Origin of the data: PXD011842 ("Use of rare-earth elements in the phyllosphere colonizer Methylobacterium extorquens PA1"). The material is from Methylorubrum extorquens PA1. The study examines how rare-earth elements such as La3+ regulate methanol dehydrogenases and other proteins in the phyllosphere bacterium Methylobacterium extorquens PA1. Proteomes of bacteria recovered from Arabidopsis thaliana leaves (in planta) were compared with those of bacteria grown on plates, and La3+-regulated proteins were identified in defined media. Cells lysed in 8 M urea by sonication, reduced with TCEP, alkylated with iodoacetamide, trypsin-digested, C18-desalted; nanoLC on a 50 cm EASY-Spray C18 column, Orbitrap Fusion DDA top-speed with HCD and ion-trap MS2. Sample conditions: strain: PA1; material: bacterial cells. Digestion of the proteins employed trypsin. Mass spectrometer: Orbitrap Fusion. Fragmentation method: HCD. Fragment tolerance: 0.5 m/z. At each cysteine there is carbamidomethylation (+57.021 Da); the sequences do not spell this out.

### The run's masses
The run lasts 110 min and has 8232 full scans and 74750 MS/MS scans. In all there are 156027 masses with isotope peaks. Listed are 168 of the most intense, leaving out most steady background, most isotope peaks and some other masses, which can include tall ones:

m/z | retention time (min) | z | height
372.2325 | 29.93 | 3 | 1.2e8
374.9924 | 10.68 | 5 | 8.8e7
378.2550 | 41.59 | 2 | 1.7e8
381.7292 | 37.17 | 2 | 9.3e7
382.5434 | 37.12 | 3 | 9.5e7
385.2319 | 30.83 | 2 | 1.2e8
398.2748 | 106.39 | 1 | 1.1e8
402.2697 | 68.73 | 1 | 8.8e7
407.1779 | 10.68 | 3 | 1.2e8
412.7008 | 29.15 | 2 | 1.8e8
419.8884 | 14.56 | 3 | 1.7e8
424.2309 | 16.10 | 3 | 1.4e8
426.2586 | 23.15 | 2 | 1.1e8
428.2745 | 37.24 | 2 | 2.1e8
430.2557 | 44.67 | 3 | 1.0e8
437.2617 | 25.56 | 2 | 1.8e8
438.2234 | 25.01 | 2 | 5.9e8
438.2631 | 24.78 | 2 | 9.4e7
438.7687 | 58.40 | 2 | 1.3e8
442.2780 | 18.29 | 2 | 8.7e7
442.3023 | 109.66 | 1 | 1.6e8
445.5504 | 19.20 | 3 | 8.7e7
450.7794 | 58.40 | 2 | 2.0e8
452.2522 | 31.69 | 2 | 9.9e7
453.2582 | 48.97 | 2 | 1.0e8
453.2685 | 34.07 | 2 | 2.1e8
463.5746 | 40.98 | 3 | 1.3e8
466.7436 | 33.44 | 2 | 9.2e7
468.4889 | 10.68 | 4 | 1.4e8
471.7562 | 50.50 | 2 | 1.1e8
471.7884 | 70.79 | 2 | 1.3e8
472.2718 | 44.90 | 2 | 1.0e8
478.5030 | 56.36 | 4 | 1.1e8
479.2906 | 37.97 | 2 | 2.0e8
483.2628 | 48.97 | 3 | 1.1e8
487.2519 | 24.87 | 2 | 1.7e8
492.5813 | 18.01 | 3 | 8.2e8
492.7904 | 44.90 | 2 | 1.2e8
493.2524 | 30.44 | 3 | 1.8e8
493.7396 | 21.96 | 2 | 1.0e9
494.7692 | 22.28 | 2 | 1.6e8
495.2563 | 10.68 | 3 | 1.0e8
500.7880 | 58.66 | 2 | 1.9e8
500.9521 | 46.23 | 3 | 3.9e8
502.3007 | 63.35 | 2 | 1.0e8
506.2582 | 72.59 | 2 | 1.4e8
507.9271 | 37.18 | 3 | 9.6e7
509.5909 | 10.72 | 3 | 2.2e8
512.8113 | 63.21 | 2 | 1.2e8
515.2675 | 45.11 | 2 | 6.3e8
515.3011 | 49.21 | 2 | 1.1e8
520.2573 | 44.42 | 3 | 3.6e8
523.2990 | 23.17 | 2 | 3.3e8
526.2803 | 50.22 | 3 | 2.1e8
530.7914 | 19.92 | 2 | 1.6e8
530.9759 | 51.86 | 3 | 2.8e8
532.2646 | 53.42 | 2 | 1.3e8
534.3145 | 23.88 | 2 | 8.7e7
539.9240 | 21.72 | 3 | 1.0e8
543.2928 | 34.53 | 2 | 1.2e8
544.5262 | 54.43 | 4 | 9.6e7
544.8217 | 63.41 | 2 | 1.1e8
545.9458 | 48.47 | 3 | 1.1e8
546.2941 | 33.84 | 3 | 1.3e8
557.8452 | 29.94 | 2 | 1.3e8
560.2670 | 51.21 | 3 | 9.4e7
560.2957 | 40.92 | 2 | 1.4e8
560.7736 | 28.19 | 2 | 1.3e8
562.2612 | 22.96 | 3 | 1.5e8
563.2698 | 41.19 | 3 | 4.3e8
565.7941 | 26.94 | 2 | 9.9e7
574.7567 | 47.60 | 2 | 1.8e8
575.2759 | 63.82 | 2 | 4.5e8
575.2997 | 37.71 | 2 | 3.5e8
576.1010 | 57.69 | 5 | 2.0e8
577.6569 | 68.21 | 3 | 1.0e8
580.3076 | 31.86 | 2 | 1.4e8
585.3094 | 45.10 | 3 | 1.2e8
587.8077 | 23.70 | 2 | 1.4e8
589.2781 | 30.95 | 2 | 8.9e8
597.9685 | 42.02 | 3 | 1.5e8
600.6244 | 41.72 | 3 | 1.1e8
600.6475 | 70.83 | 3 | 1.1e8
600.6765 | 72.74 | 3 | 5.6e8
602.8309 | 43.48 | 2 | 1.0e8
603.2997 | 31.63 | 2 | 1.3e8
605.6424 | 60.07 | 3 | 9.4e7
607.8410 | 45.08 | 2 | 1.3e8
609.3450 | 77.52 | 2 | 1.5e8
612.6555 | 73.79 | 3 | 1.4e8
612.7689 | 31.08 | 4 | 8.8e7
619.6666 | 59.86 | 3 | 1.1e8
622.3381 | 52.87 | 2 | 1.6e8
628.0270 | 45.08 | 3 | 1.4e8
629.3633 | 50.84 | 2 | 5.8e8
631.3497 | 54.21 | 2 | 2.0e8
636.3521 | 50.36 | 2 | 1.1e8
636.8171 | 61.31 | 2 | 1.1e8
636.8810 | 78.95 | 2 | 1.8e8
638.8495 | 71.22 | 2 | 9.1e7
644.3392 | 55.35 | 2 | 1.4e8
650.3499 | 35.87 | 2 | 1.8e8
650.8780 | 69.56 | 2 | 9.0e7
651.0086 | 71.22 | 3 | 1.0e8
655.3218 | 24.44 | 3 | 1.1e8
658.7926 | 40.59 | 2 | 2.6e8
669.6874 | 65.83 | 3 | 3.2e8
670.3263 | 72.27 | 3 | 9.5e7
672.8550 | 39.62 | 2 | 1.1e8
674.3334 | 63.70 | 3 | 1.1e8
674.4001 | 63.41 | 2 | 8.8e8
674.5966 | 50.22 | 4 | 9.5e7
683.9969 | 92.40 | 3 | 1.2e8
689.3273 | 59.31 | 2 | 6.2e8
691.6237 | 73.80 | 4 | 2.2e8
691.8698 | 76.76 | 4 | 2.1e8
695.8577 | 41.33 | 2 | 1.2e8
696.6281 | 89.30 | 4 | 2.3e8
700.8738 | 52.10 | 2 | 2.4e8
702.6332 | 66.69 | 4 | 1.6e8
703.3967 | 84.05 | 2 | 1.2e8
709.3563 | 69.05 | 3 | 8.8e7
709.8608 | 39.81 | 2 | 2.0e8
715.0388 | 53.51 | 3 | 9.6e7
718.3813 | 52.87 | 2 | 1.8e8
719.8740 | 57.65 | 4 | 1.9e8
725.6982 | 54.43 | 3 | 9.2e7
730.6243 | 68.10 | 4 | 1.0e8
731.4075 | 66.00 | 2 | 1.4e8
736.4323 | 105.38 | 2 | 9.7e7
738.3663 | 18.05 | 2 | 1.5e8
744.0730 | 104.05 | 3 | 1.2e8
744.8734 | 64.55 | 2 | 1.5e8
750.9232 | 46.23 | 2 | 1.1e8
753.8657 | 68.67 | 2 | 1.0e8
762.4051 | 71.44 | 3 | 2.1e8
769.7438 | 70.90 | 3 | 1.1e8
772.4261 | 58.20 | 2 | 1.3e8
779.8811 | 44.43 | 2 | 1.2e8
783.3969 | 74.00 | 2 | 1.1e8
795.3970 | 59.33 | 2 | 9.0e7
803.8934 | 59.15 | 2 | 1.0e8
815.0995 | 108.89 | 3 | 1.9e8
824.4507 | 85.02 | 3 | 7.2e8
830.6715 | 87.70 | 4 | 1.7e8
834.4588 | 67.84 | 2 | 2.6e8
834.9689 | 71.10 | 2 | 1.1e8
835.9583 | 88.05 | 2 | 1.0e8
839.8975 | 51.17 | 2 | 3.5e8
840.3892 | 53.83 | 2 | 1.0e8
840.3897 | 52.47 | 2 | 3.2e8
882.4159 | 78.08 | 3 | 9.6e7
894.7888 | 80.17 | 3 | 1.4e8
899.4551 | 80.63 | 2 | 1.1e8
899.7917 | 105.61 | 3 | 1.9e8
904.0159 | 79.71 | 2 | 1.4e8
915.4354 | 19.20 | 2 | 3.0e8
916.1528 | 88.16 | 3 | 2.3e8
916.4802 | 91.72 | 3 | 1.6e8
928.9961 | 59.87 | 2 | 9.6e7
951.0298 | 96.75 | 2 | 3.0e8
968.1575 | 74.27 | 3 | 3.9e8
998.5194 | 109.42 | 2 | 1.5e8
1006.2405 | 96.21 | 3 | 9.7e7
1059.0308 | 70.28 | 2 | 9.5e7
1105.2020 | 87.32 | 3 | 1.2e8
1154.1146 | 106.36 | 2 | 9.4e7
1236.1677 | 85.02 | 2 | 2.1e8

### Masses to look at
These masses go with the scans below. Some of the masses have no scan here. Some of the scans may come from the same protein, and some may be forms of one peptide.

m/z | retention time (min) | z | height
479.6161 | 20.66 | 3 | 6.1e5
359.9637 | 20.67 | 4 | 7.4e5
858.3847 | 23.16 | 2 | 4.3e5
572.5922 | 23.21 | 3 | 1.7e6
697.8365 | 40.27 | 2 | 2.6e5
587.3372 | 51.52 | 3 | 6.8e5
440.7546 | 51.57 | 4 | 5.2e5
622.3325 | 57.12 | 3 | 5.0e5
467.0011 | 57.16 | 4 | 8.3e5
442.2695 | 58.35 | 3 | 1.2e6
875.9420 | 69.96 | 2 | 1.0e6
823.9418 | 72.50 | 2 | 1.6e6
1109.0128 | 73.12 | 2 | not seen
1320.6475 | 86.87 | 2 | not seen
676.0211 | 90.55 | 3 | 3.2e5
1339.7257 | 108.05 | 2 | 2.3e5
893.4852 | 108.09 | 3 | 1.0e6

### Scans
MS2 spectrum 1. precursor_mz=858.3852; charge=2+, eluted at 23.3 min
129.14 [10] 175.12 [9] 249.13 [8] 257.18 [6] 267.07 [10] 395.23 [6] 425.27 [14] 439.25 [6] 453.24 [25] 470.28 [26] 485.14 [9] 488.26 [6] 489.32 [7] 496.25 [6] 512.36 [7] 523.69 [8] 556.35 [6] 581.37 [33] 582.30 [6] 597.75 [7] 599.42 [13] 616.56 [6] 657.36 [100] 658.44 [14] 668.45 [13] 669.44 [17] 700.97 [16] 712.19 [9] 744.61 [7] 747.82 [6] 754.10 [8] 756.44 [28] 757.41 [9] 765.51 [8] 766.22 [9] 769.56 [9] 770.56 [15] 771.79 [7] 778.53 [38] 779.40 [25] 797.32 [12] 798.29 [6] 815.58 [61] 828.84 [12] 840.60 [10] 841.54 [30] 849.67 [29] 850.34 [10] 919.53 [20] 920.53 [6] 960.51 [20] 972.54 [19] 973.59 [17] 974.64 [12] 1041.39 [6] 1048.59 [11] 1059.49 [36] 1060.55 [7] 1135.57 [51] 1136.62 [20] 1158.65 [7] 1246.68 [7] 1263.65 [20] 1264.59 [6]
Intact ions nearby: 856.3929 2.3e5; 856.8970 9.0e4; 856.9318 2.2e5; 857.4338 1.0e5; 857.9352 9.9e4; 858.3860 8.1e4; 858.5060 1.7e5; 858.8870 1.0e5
Ranked matches:
#1 ADEHQSEYVPANAER, confident, 99%
Source protein: Aminopeptidase (TK0001_0833, A0A2N9AJ98, Methylorubrum extorquens)
Explained peaks:
657.36  y(6)
1135.57  y(10)
1059.49  b(9)
581.37  b(5)
849.67  prec-H2O^2
756.44  y(7)
453.24  b(4)
960.51  b(8)
919.53  y(8)
1263.65  y(11)
1136.62  y(10) isotope
700.97  y(12)^2
658.44  y(6) isotope
425.27  a(4)
668.45  b(6)
797.32  b(7)
1048.59  y(9)
757.41  y(7) isotope
175.12  y(1)
765.51  y(13)^2
489.32  y(4)
1060.55  b(9) isotope
1246.68  y(11)-NH3
1264.59  y(11) isotope
920.53  y(8) isotope
582.30  b(5) isotope
1041.39  b(9)-H2O
798.29  b(7) isotope

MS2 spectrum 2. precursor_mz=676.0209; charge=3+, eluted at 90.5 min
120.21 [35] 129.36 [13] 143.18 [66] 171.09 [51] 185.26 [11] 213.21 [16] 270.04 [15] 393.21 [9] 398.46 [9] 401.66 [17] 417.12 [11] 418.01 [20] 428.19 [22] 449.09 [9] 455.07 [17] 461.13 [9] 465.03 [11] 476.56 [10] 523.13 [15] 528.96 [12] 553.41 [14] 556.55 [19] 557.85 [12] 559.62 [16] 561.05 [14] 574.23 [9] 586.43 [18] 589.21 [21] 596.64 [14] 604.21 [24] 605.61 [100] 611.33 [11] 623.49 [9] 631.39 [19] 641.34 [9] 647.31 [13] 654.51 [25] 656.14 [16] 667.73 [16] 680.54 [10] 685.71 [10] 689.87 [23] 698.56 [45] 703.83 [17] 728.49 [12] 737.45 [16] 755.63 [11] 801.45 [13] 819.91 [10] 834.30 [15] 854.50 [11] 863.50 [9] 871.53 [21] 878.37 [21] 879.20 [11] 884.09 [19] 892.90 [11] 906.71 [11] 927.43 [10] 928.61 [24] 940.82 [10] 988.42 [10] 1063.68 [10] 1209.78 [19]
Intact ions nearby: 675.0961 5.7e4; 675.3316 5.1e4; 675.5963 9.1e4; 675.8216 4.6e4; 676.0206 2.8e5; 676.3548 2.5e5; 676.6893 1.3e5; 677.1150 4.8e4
Ranked matches: unidentified

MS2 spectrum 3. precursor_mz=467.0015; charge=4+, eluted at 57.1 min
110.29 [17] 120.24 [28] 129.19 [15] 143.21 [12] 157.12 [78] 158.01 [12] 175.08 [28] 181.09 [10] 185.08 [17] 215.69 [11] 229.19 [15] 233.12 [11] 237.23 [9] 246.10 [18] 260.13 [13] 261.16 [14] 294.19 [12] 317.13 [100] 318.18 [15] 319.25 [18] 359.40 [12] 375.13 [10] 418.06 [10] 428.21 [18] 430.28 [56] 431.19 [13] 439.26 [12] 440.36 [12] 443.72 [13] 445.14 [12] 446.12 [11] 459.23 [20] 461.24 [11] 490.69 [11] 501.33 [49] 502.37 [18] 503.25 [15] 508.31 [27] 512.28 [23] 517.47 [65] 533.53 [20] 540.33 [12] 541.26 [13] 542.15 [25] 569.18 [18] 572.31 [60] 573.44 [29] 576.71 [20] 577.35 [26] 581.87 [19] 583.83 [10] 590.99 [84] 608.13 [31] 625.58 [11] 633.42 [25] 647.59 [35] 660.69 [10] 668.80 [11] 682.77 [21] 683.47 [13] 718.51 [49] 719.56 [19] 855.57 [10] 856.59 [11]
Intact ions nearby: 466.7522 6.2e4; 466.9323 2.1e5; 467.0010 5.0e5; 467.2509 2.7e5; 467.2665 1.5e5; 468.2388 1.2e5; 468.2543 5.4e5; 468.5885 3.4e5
Ranked matches:
#1 VGFAHPGHTEFLAALAAR, confident, 99%
Source protein: 4-hydroxythreonine-4-phosphate dehydrogenase (pdxA, A9VXC3, Methylorubrum extorquens)
Explained peaks:
317.13  y(3)
590.99  b(11)^2
157.12  b(2)
517.47  b(10)^2
572.31  y(6)
430.28  y(4)
501.33  y(5)
718.51  b(14)^2
647.59  b(12)^2
573.44  y(6) isotope
175.08  y(1)
512.28  b(5)
682.77  b(13)^2
502.37  y(5) isotope
246.10  y(2)
431.19  y(4) isotope
215.69  y(4)^2
375.13  b(4)

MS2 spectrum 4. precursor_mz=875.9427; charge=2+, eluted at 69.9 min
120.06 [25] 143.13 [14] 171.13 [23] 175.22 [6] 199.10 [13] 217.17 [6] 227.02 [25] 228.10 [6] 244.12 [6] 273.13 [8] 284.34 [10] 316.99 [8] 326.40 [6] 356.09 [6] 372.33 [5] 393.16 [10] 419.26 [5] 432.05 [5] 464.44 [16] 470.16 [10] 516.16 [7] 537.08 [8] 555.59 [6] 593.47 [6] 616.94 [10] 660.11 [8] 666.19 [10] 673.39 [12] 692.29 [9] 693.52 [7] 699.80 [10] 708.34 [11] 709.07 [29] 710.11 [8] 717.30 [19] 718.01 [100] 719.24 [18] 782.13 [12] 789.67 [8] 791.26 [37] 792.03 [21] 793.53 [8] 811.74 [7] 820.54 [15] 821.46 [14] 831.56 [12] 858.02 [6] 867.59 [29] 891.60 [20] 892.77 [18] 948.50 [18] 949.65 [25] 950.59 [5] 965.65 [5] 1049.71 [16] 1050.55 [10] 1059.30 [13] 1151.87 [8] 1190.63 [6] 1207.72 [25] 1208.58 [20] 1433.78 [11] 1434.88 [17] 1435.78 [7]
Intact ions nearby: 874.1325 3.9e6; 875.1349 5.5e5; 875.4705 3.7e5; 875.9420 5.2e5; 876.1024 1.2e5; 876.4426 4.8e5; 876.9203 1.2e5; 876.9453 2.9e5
Ranked matches:
#1 AVFPEGTTGAQIDAFAR, confident, 99%
Source protein: Aminopeptidase (TK0001_0833, A0A2N9AJ98, Methylorubrum extorquens)
Explained peaks:
791.26  y(15)^2
120.06  immonium F
1207.72  y(12)
171.13  b(2)
1208.58  y(12) isotope
891.60  y(8)
948.50  y(9)
464.44  y(4)
1049.71  y(10)
820.54  y(7)
143.13  a(2)
831.56  y(16)-H2O^2
782.13  y(15)-H2O^2
1433.78  y(14)
1050.55  y(10) isotope
393.16  y(3)
692.29  y(6)
660.11  y(13)-H2O^2
175.22  y(1)
1190.63  y(12)-NH3

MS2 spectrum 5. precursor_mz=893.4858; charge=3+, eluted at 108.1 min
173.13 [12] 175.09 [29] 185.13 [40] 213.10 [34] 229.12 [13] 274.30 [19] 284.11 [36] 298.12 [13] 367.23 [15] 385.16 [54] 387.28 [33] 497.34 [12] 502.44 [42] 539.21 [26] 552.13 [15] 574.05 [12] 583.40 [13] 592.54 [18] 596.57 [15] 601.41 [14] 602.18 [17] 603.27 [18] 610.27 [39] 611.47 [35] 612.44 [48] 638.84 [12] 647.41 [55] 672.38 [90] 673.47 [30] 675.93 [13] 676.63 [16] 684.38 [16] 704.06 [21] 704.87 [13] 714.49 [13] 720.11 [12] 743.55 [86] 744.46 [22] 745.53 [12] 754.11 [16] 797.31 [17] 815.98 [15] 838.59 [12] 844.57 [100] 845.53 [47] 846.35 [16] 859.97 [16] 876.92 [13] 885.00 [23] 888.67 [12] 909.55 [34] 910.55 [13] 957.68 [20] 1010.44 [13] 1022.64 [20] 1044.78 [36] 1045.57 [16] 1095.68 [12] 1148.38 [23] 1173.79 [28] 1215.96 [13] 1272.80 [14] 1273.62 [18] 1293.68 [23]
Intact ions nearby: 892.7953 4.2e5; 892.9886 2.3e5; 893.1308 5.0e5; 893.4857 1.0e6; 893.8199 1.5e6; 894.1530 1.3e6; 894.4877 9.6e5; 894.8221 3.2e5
Ranked matches:
#1 VIATPGAPDSANAGAIVESITAAVDLVR, confident, 99%
Source protein: 4-hydroxythreonine-4-phosphate dehydrogenase (pdxA, A9VXC3, Methylorubrum extorquens)
Explained peaks:
844.57  y(8)
672.38  y(6)
743.55  y(7)
647.41  b(15)^2
385.16  b(4)
845.53  y(8) isotope
502.44  y(4)
185.13  a(2)
610.27  b(7)
284.11  b(3)
1044.78  y(10)
909.55  b(10)
213.10  b(2)
387.28  y(3)
673.47  y(6) isotope
175.09  y(1)
1173.79  y(11)
539.21  b(6)
1293.68  b(15)
744.46  y(7) isotope
704.06  b(16)^2
957.68  y(9)
274.30  y(2)
367.23  b(4)-H2O
601.41  y(5)
1272.80  y(12)
910.55  b(10) isotope
583.40  y(5)-H2O or b(13)^2
720.11  y(14)-H2O^2

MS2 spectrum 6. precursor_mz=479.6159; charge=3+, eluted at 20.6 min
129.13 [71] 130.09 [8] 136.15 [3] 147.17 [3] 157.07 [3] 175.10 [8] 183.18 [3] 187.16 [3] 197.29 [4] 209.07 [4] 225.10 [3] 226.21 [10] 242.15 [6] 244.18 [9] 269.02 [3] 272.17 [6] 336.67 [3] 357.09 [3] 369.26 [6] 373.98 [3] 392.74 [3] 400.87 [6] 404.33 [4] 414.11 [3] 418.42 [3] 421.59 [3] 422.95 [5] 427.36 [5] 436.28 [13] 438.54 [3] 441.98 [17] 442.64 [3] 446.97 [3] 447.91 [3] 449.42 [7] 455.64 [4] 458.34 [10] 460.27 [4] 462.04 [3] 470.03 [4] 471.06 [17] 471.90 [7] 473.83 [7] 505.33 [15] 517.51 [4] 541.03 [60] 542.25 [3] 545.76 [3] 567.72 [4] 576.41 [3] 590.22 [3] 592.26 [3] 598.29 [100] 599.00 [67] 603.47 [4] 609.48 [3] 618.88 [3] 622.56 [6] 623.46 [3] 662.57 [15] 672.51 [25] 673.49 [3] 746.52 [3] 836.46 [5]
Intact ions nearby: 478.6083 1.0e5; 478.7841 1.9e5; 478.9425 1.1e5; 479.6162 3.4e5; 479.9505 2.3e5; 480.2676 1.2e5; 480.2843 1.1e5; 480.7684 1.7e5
Ranked matches:
#1 LKDAGVTINRPPR, confident, 99%
Source protein: Lactoylglutathione lyase (BK022_19725, A0A1S1P438, Methylorubrum extorquens)
Explained peaks:
598.29  y(11)^2
541.03  y(10)^2
441.98  y(12)^3
505.33  y(9)^2
662.57  y(12)^2
436.28  y(12)-H2O^3 or y(12)-NH3^3
175.10  y(1)
272.17  y(2)
242.15  b(2)
369.26  y(3)
427.36  y(7)^2

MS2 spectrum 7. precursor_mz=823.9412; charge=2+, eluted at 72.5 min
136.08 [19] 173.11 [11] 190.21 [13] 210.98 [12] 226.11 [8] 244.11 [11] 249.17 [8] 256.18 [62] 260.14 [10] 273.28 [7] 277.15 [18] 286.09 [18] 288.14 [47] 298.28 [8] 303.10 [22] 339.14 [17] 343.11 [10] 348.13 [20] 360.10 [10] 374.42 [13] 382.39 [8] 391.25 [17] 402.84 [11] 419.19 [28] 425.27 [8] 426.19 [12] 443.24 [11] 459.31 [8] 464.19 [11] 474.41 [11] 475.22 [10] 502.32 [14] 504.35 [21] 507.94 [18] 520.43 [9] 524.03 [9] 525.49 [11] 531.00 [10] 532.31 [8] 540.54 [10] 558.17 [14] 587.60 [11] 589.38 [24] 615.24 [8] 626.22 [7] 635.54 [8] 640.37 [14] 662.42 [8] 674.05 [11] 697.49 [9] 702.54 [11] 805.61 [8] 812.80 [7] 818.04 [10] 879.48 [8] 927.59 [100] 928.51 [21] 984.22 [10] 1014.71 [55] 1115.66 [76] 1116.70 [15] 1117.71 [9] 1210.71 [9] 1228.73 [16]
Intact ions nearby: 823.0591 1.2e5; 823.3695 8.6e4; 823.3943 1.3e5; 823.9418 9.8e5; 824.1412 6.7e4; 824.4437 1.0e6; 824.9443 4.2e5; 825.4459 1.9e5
Ranked matches:
#1 AALYLTSPQIDADLR, confident, 99%
Source protein: Aminopeptidase (TK0001_0833, A0A2N9AJ98, Methylorubrum extorquens)
Explained peaks:
927.59  y(8)
1115.66  y(10)
256.18  b(3)
1014.71  y(9)
288.14  y(2)
419.19  b(4)
589.38  y(5)
504.35  a(5)
136.08  immonium Y
507.94  y(9)^2
391.25  a(4)
1228.73  y(11)
1116.70  y(10) isotope
702.54  y(6)
474.41  y(4)
1210.71  y(11)-H2O
532.31  b(5)

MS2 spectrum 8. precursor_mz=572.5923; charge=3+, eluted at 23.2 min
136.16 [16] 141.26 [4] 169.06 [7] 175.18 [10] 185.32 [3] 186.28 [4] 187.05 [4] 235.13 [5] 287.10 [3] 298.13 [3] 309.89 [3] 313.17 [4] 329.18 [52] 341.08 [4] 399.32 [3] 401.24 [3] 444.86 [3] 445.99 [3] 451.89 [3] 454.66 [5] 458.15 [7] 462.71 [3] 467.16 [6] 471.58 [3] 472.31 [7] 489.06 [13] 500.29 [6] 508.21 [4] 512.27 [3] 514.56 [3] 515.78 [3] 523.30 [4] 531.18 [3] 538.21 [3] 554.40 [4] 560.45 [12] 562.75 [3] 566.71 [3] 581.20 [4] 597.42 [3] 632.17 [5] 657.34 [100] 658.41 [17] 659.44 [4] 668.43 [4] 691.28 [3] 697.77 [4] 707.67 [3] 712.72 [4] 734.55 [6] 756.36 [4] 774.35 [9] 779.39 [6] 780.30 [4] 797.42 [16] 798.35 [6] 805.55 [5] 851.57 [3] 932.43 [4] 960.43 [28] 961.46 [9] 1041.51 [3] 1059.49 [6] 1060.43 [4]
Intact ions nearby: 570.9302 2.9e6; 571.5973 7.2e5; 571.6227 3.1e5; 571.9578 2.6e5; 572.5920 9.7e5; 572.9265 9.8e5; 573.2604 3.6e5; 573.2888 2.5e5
The same neutral mass as scan 1, in a different charge state and at about the same time. The peaks in common include that scan's b(5), b(6), b(7), b(8), b(9), y(1) and y(6).
Ranked matches:
#1 ADEHQSEYVPANAER, confident, 99%
Source protein: Aminopeptidase (TK0001_0833, A0A2N9AJ98, Methylorubrum extorquens)
Explained peaks:
657.34  y(6)
329.18  y(6)^2
960.43  b(8)
658.41  y(6) isotope
797.42  b(7)
136.16  immonium Y
560.45  y(5)
175.18  y(1)
961.46  b(8) isotope
169.06  b(2)-H2O
798.35  b(7) isotope
1059.49  b(9)
779.39  b(7)-H2O
187.05  b(2)
668.43  b(6)
581.20  b(5)
1060.43  b(9) isotope
399.32  b(7)^2
1041.51  b(9)-H2O
298.13  b(3)-H2O

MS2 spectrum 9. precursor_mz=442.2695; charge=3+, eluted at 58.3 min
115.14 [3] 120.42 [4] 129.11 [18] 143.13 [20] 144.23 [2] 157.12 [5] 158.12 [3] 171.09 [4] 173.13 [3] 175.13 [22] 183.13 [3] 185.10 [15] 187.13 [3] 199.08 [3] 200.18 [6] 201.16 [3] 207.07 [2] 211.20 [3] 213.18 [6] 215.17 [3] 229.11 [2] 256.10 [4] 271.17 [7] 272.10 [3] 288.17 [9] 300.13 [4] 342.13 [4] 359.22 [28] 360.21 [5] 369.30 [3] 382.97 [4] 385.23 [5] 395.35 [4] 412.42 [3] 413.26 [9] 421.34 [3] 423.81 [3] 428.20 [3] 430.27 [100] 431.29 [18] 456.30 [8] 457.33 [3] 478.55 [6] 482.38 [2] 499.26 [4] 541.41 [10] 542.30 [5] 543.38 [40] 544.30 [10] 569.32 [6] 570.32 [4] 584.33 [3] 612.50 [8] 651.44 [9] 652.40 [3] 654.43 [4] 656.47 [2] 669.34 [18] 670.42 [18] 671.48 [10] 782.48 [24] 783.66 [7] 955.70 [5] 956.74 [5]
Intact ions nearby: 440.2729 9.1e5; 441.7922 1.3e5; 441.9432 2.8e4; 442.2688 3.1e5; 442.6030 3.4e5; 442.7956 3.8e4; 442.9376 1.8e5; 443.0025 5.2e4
Ranked matches:
#1 GIAKPDSLIAALR, tentative, 50%
#2 GLAKPDSLIAALR, tentative, 50%
I/L variants: identical fragment masses.
Source protein: 4-hydroxythreonine-4-phosphate dehydrogenase (pdxA, A9VXC3, Methylorubrum extorquens)
Explained peaks for the leading candidate:
430.27  y(4)
543.38  y(5)
359.22  y(3)
782.48  b(8)
175.13  y(1)
143.13  a(2)
431.29  y(4) isotope
669.34  b(7)
544.30  y(5) isotope
413.26  y(4)-NH3
651.44  b(7)-H2O
288.17  y(2)
271.17  y(2)-NH3
783.66  b(8) isotope
955.70  y(9)
360.21  y(3) isotope
157.12  y(1)-H2O
171.09  b(2)
652.40  b(7)-H2O isotope
656.47  y(6)

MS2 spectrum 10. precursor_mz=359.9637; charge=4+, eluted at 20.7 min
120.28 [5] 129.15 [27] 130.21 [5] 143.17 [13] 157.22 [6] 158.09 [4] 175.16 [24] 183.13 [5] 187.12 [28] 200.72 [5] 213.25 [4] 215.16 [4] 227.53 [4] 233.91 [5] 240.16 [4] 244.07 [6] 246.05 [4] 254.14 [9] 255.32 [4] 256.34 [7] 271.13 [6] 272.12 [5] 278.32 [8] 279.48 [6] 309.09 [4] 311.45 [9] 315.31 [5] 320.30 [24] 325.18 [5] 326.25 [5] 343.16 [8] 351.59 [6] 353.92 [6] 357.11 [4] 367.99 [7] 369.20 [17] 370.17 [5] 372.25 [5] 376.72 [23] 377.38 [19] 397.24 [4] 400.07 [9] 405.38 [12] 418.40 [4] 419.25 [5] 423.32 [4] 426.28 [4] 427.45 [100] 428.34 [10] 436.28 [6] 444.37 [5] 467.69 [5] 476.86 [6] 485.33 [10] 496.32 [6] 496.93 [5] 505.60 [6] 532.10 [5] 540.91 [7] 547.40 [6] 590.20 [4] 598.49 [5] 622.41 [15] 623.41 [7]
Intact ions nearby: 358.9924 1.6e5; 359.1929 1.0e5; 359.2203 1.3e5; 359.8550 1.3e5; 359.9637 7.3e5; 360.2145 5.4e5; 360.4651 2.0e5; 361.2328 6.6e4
Same neutral mass as scan 6, at another charge and at about the same time. Shared peaks include scan 6's y(1), y(3) and y(7)^2.
Ranked matches:
#1 LKDAGVTINRPPR, confident, 99%
Source protein: Lactoylglutathione lyase (BK022_19725, A0A1S1P438, Methylorubrum extorquens)
Explained peaks:
427.45  y(7)^2
320.30  y(5)^2
175.16  y(1)
376.72  y(6)^2
369.20  y(3)
622.41  y(5)-NH3
485.33  b(5)
400.07  b(8)^2
254.14  y(2)-H2O
343.16  b(7)^2
623.41  y(5)-NH3 isotope
370.17  y(3) isotope

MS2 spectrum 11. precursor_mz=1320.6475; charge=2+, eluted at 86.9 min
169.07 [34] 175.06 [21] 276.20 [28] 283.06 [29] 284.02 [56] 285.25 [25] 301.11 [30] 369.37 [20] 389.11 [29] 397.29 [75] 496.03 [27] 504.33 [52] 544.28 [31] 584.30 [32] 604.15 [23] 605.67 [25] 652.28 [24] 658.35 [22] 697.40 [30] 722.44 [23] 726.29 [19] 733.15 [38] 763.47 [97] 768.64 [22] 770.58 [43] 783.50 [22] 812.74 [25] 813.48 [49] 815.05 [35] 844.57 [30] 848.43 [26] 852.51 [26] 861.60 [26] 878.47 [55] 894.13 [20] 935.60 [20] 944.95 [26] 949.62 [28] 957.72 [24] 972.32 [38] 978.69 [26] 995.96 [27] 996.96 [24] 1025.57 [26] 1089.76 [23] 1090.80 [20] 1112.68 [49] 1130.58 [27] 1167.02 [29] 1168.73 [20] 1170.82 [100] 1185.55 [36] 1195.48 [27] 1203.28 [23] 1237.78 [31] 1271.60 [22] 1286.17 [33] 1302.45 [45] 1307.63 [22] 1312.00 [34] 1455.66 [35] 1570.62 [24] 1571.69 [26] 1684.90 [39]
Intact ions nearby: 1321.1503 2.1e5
Ranked matches:
#1 TAQPGELFLIDSGAQYADGTTDITR, confident, 99%
Source protein: Aminopeptidase (TK0001_0833, A0A2N9AJ98, Methylorubrum extorquens)
Explained peaks:
1170.82  y(22)^2
763.47  y(7)
878.47  y(8)
504.33  y(4)
1112.68  y(10)
972.32  y(18)^2
1185.55  b(11)
1455.66  y(14)
1312.00  prec-H2O^2
584.30  b(6)
697.40  b(7)
301.11  b(3)
844.57  b(8)
283.06  b(3)-H2O
389.11  y(3)
276.20  y(2)
949.62  y(9)
1571.69  y(15) isotope
957.72  b(9)
1570.62  y(15)
175.06  y(1)
1168.73  b(11)-NH3

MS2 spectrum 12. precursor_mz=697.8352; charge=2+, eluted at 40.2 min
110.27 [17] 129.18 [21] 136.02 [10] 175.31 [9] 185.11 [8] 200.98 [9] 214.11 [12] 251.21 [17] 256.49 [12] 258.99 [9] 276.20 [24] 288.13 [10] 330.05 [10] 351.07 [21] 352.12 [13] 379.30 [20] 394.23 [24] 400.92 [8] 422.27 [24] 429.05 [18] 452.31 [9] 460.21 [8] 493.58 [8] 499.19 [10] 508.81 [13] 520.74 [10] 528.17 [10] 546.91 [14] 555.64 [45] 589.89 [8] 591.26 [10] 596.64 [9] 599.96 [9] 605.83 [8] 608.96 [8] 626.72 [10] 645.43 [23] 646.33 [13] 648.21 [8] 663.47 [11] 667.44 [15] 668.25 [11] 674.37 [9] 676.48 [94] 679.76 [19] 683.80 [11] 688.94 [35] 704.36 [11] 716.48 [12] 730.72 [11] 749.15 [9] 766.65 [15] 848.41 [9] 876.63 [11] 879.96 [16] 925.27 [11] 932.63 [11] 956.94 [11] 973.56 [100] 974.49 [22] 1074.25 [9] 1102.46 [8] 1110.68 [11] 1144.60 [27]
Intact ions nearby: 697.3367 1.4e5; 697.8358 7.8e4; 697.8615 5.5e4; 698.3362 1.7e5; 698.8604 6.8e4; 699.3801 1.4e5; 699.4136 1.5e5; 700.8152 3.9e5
Ranked matches:
#1 [Carbamyl]-VAAHPDDLAGETR, leaning, 80%
Source protein: Aminopeptidase (TK0001_0833, A0A2N9AJ98, Methylorubrum extorquens), if the peptide is right
Explained peaks:
973.56  y(9)
555.64  y(10)^2
688.94  prec-H2O^2
276.20  y(2)
422.27  b(4)
394.23  a(4)
974.49  y(9) isotope
110.27  immonium H
214.11  b(2)
876.63  y(8)
1110.68  y(10)
175.31  y(1)

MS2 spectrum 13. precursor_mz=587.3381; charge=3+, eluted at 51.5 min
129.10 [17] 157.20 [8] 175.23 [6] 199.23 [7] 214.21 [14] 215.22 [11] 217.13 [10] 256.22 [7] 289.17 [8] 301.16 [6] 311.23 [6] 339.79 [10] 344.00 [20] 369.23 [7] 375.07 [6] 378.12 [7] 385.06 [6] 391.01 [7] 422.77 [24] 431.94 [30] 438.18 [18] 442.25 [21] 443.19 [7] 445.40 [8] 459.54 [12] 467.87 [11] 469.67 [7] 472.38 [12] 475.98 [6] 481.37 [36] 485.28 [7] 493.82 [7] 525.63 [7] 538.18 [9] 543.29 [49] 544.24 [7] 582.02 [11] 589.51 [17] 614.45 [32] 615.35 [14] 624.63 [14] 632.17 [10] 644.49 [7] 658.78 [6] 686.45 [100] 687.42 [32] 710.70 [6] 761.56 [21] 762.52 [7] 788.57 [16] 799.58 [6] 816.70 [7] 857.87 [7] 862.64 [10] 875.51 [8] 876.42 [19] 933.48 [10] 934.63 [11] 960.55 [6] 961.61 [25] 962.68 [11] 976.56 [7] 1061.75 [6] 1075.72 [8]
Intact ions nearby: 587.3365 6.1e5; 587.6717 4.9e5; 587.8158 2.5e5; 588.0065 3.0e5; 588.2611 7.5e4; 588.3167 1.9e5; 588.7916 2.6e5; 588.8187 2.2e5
Ranked matches:
#1 LAHRPADTVLPFPVRA, fairly confident, 90%
Source protein: 4-hydroxythreonine-4-phosphate dehydrogenase (pdxA, A9VXC3, Methylorubrum extorquens)
Explained peaks:
686.45  y(6)
481.37  b(9)^2
687.42  y(6) isotope
431.94  b(8)^2
961.61  b(9)
422.77  b(8)-H2O^2
442.25  y(4)
761.56  b(7)
344.00  y(6)^2
589.51  y(5)
788.57  y(14)^2
472.38  b(9)-H2O^2
962.68  b(9) isotope
862.64  b(8)
538.18  b(10)^2
157.20  a(2)
762.52  b(7) isotope
443.19  y(4) isotope
799.58  y(7)

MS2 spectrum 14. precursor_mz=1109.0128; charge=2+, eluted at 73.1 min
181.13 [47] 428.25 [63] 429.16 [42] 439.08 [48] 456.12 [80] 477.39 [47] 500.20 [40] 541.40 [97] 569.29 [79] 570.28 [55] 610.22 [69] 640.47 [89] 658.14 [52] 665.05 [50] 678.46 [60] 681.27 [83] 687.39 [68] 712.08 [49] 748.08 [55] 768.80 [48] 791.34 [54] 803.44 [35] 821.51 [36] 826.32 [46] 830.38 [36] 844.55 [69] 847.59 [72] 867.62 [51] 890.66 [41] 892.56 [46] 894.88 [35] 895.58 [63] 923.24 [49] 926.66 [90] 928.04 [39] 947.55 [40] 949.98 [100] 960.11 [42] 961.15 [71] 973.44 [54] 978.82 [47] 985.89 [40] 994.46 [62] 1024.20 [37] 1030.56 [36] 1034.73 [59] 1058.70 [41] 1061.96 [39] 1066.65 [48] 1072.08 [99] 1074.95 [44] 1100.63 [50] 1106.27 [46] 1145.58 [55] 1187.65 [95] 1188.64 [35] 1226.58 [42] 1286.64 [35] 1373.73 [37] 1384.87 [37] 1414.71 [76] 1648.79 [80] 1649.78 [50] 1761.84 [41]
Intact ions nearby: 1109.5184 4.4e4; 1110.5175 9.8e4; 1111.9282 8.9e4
Ranked matches:
#1 NFGHLAYQVDDIYAFCQR, confident, 99%
Source protein: Lactoylglutathione lyase (BK022_19725, A0A1S1P438, Methylorubrum extorquens)
Explained peaks:
949.98  y(15)^2
1187.65  y(9)
640.47  b(6)
681.27  y(5)
456.12  b(4)
1648.79  y(13)
569.29  b(5)
1414.71  y(11)
610.22  y(4)
844.55  y(6)
1145.58  b(10)
1649.78  y(13) isotope
978.82  y(16)^2
826.32  y(6)-H2O
1761.84  y(14)
1373.73  b(12)
1030.56  b(9)
1188.64  y(9) isotope
1286.64  y(10)
803.44  b(7)

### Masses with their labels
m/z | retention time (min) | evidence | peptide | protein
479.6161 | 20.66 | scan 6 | LKDAGVTINRPPR | Lactoylglutathione lyase (A0A1S1P438)
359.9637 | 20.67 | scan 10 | LKDAGVTINRPPR | Lactoylglutathione lyase (A0A1S1P438)
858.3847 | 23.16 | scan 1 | ADEHQSEYVPANAER | Aminopeptidase (A0A2N9AJ98)
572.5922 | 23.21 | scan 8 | ADEHQSEYVPANAER | Aminopeptidase (A0A2N9AJ98)
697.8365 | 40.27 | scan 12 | [Carbamyl]-VAAHPDDLAGETR (uncertain) | Aminopeptidase (A0A2N9AJ98), if the peptide is right
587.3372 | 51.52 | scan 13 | LAHRPADTVLPFPVRA | pdxA
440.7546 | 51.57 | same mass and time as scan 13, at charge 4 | LAHRPADTVLPFPVRA | pdxA
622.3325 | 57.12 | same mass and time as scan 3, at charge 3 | VGFAHPGHTEFLAALAAR | pdxA
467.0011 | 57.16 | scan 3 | VGFAHPGHTEFLAALAAR | pdxA
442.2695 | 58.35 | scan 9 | GIAKPDSLIAALR (I or L uncertain) | pdxA
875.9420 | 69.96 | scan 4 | AVFPEGTTGAQIDAFAR | Aminopeptidase (A0A2N9AJ98)
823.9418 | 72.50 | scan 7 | AALYLTSPQIDADLR | Aminopeptidase (A0A2N9AJ98)
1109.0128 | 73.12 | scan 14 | NFGHLAYQVDDIYAFCQR | Lactoylglutathione lyase (A0A1S1P438)
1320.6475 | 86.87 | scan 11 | TAQPGELFLIDSGAQYADGTTDITR | Aminopeptidase (A0A2N9AJ98)
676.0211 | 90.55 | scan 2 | no label | -
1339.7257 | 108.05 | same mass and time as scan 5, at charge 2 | VIATPGAPDSANAGAIVESITAAVDLVR | pdxA
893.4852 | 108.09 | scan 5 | VIATPGAPDSANAGAIVESITAAVDLVR | pdxA

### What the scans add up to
- Scans 1, 4, 7, 8 and 11: 4 peptides of Aminopeptidase (TK0001_0833, A0A2N9AJ98, Methylorubrum extorquens). These scans cover residues 43-57, 240-254, 401-425 and 453-469 of its 612 residues. Scan 12 may belong here too.
- Scans 3, 5, 9 and 13: 4 peptides of 4-hydroxythreonine-4-phosphate dehydrogenase (pdxA, A9VXC3, Methylorubrum extorquens). These scans cover residues 87-114, 134-151, 317-329 and 334-349 of its 349 residues.
- Scans 6, 10 and 14: 2 peptides of Lactoylglutathione lyase (BK022_19725, A0A1S1P438, Methylorubrum extorquens). These scans cover residues 77-107 of its 146 residues.